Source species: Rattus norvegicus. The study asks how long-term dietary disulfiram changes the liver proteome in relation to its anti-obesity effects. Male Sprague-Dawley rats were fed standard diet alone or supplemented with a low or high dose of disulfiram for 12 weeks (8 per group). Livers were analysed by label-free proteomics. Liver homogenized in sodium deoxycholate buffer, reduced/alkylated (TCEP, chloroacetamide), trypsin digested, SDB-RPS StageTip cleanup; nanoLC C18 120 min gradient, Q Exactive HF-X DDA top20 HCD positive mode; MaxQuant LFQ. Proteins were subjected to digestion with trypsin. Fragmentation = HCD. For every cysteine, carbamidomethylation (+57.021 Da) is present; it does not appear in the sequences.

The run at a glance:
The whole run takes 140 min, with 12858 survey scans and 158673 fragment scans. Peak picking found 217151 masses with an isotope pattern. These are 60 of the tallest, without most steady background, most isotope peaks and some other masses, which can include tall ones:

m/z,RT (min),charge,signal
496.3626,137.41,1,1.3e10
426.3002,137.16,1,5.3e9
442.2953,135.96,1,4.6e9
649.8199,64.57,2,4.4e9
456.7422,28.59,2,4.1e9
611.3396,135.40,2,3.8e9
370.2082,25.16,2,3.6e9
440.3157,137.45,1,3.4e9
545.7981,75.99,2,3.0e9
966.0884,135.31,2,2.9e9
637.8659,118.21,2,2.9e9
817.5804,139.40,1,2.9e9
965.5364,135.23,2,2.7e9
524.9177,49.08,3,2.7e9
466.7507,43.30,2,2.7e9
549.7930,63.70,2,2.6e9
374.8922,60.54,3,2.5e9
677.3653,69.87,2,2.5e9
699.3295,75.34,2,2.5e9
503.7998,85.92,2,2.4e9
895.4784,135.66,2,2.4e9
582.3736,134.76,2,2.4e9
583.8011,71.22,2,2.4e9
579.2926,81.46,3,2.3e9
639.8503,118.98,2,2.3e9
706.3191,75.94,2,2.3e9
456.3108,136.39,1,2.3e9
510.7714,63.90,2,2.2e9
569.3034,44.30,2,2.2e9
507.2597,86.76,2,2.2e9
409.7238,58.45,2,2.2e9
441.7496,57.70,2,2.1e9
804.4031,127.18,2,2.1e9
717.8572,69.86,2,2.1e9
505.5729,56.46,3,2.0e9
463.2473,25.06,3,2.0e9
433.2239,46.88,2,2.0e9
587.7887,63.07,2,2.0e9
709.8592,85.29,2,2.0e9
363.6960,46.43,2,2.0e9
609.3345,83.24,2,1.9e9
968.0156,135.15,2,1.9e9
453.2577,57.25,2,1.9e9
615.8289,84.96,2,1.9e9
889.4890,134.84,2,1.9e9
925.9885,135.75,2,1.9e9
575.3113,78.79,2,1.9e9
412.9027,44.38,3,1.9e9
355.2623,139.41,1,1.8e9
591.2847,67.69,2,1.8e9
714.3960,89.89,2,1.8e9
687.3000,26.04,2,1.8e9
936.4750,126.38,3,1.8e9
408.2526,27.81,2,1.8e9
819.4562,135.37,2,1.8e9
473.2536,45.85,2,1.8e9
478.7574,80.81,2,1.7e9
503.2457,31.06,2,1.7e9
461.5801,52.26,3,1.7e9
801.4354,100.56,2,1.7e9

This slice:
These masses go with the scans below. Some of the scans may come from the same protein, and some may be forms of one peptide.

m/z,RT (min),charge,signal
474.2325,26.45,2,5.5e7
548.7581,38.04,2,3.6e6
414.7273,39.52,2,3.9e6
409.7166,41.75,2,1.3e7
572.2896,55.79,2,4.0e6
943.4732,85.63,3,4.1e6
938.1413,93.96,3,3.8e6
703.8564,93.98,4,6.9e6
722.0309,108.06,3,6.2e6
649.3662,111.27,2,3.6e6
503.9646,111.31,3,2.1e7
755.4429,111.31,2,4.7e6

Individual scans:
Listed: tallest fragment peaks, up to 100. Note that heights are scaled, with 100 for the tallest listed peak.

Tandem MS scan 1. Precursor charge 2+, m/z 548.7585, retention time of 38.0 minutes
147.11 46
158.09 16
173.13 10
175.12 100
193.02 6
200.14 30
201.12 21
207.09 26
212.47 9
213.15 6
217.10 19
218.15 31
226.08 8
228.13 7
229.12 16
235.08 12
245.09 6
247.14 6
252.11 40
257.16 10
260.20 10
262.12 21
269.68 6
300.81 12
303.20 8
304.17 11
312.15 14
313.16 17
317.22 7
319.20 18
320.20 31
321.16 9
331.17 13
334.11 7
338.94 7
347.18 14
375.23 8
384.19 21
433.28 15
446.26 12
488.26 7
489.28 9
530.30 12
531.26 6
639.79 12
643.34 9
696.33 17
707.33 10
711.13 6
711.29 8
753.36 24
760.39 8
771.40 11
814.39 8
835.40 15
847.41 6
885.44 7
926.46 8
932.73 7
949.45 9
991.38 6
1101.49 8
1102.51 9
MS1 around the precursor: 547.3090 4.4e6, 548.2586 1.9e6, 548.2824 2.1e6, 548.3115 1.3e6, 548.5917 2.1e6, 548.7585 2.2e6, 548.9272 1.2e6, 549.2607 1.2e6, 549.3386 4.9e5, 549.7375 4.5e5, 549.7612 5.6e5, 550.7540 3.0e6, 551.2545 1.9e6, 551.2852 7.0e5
Possible peptides: {"FNQNM[Oxidation]EGLK": "90%"}
Matched peaks: 147.11 y1, 245.09 b2-NH3, 260.20 y2, 262.12 b2, 317.22 y3, 446.26 y4, 643.34 y6-CH4SO, 707.33 y6, 771.40 y7-CH4SO, 835.40 y7, 885.44 y8-CH4SO, 949.45 y8

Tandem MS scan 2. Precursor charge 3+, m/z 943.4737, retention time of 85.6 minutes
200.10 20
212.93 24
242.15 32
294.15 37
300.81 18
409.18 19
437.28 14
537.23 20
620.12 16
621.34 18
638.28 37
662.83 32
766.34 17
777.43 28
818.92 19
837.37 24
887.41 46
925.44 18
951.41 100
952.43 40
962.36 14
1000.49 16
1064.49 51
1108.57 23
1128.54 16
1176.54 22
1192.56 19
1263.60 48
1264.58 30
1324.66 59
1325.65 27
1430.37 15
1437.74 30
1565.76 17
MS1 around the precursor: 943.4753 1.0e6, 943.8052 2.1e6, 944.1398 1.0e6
Possible peptides: {"LQEHLRPYATDLQAQINAQTQDM[Oxidation]K": "99%"}
Matched peaks: 200.10 internal-QA, 242.15 b2, 294.15 y2, 409.18 y3, 537.23 y4, 621.34 b5, 638.28 y5, 662.83 b11^2+, 766.34 y6, 777.43 b6, 818.92 b14^2+, 837.37 y7, 887.41 y16-H2O^2+, 951.41 y8, 1064.49 y9, 1108.57 b9, 1192.56 y10, 1263.60 y11, 1324.66 b11, 1437.74 b12

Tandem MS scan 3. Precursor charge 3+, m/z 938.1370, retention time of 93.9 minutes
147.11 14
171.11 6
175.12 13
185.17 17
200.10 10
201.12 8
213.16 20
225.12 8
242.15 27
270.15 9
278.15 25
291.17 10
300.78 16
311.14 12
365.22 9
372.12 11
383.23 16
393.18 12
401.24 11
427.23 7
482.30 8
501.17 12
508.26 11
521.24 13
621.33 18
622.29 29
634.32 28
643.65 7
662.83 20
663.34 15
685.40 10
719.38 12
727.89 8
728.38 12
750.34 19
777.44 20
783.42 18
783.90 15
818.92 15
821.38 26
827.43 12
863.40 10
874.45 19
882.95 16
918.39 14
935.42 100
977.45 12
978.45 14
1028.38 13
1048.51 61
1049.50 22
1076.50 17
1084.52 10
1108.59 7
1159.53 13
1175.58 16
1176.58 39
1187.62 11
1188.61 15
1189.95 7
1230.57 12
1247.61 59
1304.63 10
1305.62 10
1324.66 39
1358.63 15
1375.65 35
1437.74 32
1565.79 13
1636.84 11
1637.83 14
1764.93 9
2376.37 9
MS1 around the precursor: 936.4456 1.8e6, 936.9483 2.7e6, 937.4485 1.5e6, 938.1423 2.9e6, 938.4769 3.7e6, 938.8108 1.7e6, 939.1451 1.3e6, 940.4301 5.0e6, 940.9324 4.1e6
Against scan 2, the neutral mass is about 16.01 Da lighter. Recurring here: scan 2's b2, b5, b6, b9, b11, b11^2+, b12 and b14^2+. Moved by the same mass: that scan's y6 to 750.34, y7 to 821.38, y10 to 1176.58, y11 to 1247.61.
Possible peptides: {"LQEHLRPYATDLQAQINAQTQDMK": "99%"}
Matched peaks: 147.11 y1, 200.10 internal-QA, 225.12 b2-NH3, 242.15 b2, 278.15 y2, 393.18 y3, 427.23 internal-AQIN, 508.26 b4, 521.24 y4, 621.33 b5, 622.29 y5, 662.83 b11^2+, 719.38 b12^2+, 750.34 y6, 777.44 b6, 783.42 b13^2+, 818.92 b14^2+, 821.38 y7, 874.45 b15-NH3^2+, 882.95 b15^2+, 918.39 y8-NH3, 935.42 y8, 1048.51 y9, 1108.59 b9, 1159.53 y10-NH3, 1176.58 y10, 1230.57 y11-NH3, 1247.61 y11, 1324.66 b11, 1358.63 y12-NH3, 1375.65 y12, 1437.74 b12, 1565.79 b13, 1636.84 b14, 1637.83 b14 iso1

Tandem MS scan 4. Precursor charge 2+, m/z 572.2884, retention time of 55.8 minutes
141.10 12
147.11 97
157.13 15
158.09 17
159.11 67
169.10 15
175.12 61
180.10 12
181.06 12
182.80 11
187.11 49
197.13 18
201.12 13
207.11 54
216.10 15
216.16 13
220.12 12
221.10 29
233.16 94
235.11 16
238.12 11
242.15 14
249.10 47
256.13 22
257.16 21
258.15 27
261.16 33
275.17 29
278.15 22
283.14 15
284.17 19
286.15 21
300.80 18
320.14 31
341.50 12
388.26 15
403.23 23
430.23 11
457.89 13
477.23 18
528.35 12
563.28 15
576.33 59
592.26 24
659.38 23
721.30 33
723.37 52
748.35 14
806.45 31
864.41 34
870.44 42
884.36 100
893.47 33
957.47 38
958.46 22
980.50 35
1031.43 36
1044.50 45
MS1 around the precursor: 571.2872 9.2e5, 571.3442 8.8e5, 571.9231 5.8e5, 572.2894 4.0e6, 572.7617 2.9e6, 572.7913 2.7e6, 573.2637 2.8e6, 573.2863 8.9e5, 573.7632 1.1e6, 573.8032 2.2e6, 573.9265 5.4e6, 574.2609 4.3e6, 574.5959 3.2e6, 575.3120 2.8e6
Possible peptides: {"VSSFM[Oxidation]STLQK": "99%"}
Matched peaks: 147.11 y1, 159.11 a2, 169.10 b2-H2O, 187.11 b2, 256.13 b3-H2O, 257.16 y2-H2O, 258.15 y2-NH3, 275.17 y2, 388.26 y3, 430.23 internal-STLQ, 563.28 prec-H2O^2+, 576.33 y5, 659.38 y6-CH4SO, 723.37 y6, 870.44 y7, 893.47 y8-CH4SO, 957.47 y8, 980.50 y9-CH4SO, 1044.50 y9

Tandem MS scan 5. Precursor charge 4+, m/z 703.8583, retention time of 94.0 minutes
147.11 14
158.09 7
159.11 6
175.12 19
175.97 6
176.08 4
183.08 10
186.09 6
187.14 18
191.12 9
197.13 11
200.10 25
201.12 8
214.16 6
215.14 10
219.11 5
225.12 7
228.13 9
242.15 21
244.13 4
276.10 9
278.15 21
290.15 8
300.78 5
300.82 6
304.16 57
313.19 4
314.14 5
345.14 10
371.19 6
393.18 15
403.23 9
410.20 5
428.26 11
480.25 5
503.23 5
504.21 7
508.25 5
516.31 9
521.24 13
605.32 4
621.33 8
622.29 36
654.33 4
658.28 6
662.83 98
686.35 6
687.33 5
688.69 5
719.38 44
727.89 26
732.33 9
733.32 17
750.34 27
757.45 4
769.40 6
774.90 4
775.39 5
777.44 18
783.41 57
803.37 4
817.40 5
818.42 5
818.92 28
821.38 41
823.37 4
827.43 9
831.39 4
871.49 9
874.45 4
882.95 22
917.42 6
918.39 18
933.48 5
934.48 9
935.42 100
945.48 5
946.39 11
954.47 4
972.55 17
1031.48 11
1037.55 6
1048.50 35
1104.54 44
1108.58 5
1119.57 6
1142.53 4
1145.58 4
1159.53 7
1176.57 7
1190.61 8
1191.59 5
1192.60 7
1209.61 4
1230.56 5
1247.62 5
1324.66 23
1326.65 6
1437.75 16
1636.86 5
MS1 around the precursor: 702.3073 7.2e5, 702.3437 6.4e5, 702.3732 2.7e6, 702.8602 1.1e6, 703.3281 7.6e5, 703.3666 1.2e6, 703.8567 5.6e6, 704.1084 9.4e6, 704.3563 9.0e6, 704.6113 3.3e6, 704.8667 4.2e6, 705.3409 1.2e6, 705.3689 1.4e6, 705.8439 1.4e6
Same neutral mass as scan 3, at another charge and at about the same time. The peaks in common include scan 3's y3, y4, y5, y6, y7, y8, y9 and y10.
Possible peptides: {"LQEHLRPYATDLQAQINAQTQDMK": "99%"}
Matched peaks: 147.11 y1, 158.09 internal-NA-CO, 186.09 internal-NA, 200.10 internal-QA, 214.16 a2, 225.12 b2-NH3, 228.13 internal-IN, 242.15 b2, 278.15 y2, 313.19 internal-LQA, 314.14 internal-NAQ, 345.14 internal-TQD, 371.19 b3, 393.18 y3, 480.25 a4, 503.23 y4-H2O, 504.21 y4-NH3, 508.25 b4, 521.24 y4, 605.32 b10^2+, 621.33 b5, 622.29 y5, 662.83 b11^2+, 719.38 b12^2+, 732.33 y6-H2O, 733.32 y6-NH3, 750.34 y6, 777.44 b6, 783.41 b13^2+, 803.37 y7-H2O, 818.92 b14^2+, 821.38 y7, 882.95 b15^2+, 917.42 y8-H2O, 918.39 y8-NH3, 935.42 y8, 1031.48 y9-NH3, 1037.55 b8, 1048.50 y9, 1108.58 b9, 1159.53 y10-NH3, 1176.57 y10, 1192.60 b10-NH3, 1324.66 b11, 1437.75 b12

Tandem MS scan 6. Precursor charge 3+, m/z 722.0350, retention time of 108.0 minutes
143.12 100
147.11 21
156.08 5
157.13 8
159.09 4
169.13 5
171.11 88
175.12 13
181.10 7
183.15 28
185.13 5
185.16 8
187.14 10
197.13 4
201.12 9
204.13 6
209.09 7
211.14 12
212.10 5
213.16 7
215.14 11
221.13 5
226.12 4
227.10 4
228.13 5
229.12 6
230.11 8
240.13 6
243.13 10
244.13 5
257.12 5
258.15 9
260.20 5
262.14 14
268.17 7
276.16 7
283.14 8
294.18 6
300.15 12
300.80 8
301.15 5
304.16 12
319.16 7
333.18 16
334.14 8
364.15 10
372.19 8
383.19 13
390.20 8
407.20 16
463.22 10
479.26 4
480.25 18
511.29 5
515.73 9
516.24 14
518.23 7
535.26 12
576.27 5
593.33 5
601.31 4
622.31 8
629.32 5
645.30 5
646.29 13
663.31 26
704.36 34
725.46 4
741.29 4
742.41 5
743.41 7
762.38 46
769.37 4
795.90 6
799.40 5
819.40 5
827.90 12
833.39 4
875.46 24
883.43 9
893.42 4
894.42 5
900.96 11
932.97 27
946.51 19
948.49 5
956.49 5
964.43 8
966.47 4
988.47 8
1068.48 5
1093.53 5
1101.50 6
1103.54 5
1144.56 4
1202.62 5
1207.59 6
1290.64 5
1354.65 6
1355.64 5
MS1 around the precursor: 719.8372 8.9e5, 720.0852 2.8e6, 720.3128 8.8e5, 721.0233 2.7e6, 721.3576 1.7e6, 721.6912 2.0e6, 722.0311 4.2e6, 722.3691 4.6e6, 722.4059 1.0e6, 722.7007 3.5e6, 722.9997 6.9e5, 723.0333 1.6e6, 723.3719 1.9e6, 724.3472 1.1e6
Possible peptides: {"AVEPLGDKFNM[Oxidation]ALVQQMEK": "90%"}
Matched peaks: 143.12 a2, 147.11 y1, 157.13 internal-AL-CO, 171.11 b2, 183.15 internal-PL-CO, 185.13 internal-AL, 185.16 internal-LV-CO, 201.12 internal-VE-CO, 209.09 internal-EP-H2O, 211.14 internal-PL, 213.16 internal-LV, 227.10 internal-EP, 228.13 internal-VQ, 229.12 internal-VE, 244.13 internal-DK, 257.12 internal-QQ, 258.15 y2-H2O, 268.17 internal-PLG, 276.16 y2, 300.15 b3, 301.15 internal-GDK, 383.19 internal-PLGD, 407.20 y3, 479.26 b9^2+, 511.29 internal-PLGDK, 518.23 y4-NH3, 535.26 y4, 622.31 y16^3+, 645.30 y5-H2O, 646.29 y5-NH3, 663.31 y5, 762.38 y6, 795.90 y14-CH4SO^2+, 799.40 y13^2+, 819.40 y14-NH3^2+, 827.90 y14^2+, 875.46 y7, 932.97 y16^2+, 946.51 y8, 988.47 y17-H2O^2+, 1093.53 y9, 1207.59 y10, 1354.65 y11

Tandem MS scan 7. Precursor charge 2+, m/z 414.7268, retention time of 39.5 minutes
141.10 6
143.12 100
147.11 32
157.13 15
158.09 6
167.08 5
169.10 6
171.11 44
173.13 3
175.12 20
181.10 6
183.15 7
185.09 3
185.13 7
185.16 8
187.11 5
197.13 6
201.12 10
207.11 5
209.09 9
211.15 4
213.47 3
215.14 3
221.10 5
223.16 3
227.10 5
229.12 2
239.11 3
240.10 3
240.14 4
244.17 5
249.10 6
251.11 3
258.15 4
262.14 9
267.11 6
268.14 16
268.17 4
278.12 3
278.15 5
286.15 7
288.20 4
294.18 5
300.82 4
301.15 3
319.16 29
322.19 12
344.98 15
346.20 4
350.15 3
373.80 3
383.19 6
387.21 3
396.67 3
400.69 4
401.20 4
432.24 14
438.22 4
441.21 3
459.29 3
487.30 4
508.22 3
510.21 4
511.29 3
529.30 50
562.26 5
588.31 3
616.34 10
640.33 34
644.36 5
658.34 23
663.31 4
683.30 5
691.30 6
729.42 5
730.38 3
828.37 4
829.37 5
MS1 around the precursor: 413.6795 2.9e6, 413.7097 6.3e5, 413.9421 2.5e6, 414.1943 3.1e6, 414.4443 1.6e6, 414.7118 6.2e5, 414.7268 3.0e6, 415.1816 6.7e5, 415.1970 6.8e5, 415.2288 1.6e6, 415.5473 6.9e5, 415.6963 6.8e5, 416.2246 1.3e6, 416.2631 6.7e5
Possible peptides: {"AVEPLGDK": "99%"}
Matched peaks: 143.12 a2, 147.11 y1, 171.11 b2, 183.15 internal-PL-CO, 201.12 internal-VE-CO, 209.09 internal-EP-H2O, 211.15 internal-PL, 227.10 internal-EP, 229.12 internal-VE, 262.14 y2, 268.17 internal-PLG, 301.15 y3-H2O, 319.16 y3, 383.19 internal-PLGD, 432.24 y4, 511.29 y5-H2O, 529.30 y5, 640.33 y6-H2O, 658.34 y6

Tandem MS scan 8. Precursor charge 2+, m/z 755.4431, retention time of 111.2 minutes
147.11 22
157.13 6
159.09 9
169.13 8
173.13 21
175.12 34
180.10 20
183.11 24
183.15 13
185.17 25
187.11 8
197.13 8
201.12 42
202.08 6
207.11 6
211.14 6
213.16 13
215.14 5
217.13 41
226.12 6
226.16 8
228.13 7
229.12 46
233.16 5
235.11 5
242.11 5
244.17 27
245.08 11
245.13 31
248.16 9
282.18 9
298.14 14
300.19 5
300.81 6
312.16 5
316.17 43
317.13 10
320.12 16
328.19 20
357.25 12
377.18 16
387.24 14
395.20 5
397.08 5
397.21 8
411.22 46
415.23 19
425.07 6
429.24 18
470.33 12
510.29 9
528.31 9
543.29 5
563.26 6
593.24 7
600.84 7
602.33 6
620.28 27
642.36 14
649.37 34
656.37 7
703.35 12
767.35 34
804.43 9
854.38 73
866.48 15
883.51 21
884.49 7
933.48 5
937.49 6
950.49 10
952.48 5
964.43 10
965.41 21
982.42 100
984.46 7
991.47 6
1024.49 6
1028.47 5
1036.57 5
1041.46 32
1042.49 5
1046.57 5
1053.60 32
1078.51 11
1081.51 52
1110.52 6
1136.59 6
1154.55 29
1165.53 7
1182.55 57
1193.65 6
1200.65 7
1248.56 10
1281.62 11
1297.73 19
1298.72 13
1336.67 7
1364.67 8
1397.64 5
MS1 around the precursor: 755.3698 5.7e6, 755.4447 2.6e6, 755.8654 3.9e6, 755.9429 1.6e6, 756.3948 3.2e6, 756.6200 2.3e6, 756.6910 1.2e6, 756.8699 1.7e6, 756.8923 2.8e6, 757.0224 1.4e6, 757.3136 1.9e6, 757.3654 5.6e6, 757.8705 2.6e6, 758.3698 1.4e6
Possible peptides: {"LVPFAVQLSGHLTK": "90%"}
Matched peaks: 147.11 y1, 185.17 a2, 213.16 b2, 248.16 y2, 528.31 b5, 600.84 y11^2+, 642.36 y6, 649.37 y12^2+, 866.48 y8-NH3, 883.51 y8, 1036.57 y10-NH3, 1053.60 y10, 1297.73 y12
Probable co-eluting peptide: DEWLRPEDLPIK (2+), giving 245.08 b2, 357.25 y3, 470.33 y4, 1041.46 b8, 1154.55 b9

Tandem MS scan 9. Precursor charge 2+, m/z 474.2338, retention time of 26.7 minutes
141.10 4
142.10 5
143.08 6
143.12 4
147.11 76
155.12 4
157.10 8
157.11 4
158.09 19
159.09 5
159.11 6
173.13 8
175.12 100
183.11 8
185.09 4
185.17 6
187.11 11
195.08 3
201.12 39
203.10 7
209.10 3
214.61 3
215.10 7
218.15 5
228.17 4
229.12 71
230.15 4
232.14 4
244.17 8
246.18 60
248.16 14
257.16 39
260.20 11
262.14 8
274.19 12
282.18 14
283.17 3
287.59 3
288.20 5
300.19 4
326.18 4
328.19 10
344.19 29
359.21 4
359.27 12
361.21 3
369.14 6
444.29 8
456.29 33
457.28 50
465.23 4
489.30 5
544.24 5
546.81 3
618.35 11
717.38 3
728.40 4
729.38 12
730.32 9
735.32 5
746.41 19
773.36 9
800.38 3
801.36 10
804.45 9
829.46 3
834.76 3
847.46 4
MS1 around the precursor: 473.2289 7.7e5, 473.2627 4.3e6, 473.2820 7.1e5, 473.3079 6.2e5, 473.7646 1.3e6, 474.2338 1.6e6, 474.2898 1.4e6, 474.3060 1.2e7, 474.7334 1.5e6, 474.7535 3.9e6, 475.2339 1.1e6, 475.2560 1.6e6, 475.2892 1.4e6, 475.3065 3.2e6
Possible peptides: unassigned

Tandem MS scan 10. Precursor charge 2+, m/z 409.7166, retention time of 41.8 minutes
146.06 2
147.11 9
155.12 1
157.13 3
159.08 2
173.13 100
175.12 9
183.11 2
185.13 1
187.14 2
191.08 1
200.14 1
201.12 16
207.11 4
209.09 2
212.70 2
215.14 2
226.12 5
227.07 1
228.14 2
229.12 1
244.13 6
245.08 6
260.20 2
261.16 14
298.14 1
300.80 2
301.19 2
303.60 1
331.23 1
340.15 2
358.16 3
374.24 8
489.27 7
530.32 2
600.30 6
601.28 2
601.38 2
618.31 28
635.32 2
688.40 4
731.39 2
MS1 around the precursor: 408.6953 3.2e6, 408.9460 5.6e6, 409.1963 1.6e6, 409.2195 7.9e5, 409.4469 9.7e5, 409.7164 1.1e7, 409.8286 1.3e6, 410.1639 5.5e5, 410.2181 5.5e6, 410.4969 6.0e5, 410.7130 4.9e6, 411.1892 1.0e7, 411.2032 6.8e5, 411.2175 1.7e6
Possible peptides: {"SLEDLNK": "99%"}
Matched peaks: 147.11 y1, 173.13 a2, 183.11 b2-H2O, 200.14 internal-LN-CO, 201.12 b2, 227.07 internal-ED-H2O, 228.14 internal-LN, 229.12 internal-DL, 244.13 y2-NH3, 245.08 internal-ED, 261.16 y2, 340.15 internal-LED-H2O, 358.16 internal-LED, 374.24 y3, 489.27 y4, 600.30 y5-H2O, 601.28 y5-NH3, 618.31 y5, 731.39 y6

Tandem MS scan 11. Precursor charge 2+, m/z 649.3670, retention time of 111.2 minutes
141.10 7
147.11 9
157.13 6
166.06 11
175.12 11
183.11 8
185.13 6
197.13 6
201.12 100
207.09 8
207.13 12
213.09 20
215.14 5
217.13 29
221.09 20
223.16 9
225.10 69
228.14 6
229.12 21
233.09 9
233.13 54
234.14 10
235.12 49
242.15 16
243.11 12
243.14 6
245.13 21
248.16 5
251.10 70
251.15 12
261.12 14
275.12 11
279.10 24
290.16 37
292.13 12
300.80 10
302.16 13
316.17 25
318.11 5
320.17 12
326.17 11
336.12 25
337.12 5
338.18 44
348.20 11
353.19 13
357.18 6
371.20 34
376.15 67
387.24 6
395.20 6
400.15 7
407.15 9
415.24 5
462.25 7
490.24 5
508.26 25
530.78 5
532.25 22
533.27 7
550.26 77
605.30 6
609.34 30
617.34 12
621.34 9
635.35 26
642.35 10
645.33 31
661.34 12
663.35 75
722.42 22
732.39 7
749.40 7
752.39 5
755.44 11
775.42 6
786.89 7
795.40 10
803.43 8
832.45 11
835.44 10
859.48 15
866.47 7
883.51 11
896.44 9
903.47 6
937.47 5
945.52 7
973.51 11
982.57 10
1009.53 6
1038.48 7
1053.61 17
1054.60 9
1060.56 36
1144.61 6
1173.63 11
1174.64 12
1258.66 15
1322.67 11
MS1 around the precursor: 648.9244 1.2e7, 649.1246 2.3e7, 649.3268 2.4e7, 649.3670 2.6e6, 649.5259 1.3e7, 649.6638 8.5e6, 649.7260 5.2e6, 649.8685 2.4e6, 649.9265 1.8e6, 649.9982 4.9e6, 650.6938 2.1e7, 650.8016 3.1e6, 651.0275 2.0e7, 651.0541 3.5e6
Compared with scan 8, this peptide measures about 212.15 Da lighter. The two peak together, so the shorter may have broken off the longer in the ion source. The peaks in common include that scan's y1, y2, y6, y8 and y10. Shifted by that mass: scan 8's b5 to 316.17 (b3 here).
Possible peptides: {"PFAVQLSGHLTK": "75%"}
Matched peaks: 147.11 y1, 217.13 a2, 245.13 b2, 248.16 y2, 316.17 b3, 387.24 a4, 415.24 b4, 642.35 y6, 755.44 y7, 866.47 y8-NH3, 883.51 y8, 982.57 y9, 1053.61 y10

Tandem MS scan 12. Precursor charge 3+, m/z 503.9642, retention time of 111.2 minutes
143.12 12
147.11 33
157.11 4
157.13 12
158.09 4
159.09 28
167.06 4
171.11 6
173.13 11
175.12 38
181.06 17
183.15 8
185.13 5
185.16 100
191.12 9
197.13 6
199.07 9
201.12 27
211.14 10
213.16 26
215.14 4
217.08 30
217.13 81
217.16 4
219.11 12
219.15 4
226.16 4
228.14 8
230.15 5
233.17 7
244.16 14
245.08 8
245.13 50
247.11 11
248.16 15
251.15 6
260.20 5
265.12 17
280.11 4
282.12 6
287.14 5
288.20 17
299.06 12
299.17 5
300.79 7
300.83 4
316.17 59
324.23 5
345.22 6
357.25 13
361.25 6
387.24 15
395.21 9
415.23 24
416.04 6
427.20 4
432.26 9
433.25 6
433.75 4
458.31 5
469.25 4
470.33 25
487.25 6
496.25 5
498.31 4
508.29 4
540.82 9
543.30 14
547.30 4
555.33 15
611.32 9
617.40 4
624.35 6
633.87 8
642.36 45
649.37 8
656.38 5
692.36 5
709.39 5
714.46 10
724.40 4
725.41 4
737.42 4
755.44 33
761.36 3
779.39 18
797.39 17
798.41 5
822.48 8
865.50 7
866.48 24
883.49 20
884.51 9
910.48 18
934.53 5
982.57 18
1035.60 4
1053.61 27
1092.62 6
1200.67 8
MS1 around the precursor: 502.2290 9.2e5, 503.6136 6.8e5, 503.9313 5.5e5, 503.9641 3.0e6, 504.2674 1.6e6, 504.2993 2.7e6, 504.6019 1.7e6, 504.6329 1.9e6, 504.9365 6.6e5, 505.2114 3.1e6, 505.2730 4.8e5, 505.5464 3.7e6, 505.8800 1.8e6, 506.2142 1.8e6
The same neutral mass as scan 8, in a different charge state and at about the same time. The peaks in common include scan 8's b2, y1, y2, y6, y8, y10 and y12^2+.
Possible peptides: {"LVPFAVQLSGHLTK": "99%"}
Matched peaks: 147.11 y1, 185.16 a2, 213.16 b2, 230.15 y2-H2O, 248.16 y2, 282.12 internal-SGH, 299.17 internal-AVQ, 316.17 internal-PFA, 361.25 y3, 395.21 internal-LSGH, 415.23 internal-VPFA, 433.25 y8-H2O^2+, 433.75 y8-NH3^2+, 498.31 y4, 543.30 internal-PFAVQ, 555.33 y5, 624.35 y6-H2O, 642.36 y6, 649.37 y12^2+, 656.38 internal-PFAVQL, 755.44 b7, 865.50 y8-H2O, 866.48 y8-NH3, 883.49 y8, 982.57 y9, 1035.60 y10-H2O, 1053.61 y10, 1200.67 y11

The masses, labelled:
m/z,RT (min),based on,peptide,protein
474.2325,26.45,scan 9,not assigned,-
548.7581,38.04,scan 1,FNQNM[Oxidation]EGLK,Apoa4
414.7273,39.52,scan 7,AVEPLGDK,Apoa4
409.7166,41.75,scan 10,SLEDLNK,Apoa4
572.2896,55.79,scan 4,VSSFM[Oxidation]STLQK,Apoa4
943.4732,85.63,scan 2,LQEHLRPYATDLQAQINAQTQDM[Oxidation]K,Apoa4
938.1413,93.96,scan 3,LQEHLRPYATDLQAQINAQTQDMK,Apoa4
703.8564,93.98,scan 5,LQEHLRPYATDLQAQINAQTQDMK,Apoa4
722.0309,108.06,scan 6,AVEPLGDKFNM[Oxidation]ALVQQMEK,Apoa4
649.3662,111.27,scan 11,PFAVQLSGHLTK (uncertain),"Apoa4, if the peptide is right"
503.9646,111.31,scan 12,LVPFAVQLSGHLTK,Apoa4
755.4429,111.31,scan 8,LVPFAVQLSGHLTK,Apoa4

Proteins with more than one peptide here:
- Scans 1, 2, 3, 4, 5, 6, 7, 8, 10 and 12: 7 peptides of Apolipoprotein A-IV (Apoa4, P02651). These scans cover residues 80-93, 131-154, 190-198, 288-294, 306-324 and 351-360 of its 391 residues. Scan 11 may belong here too.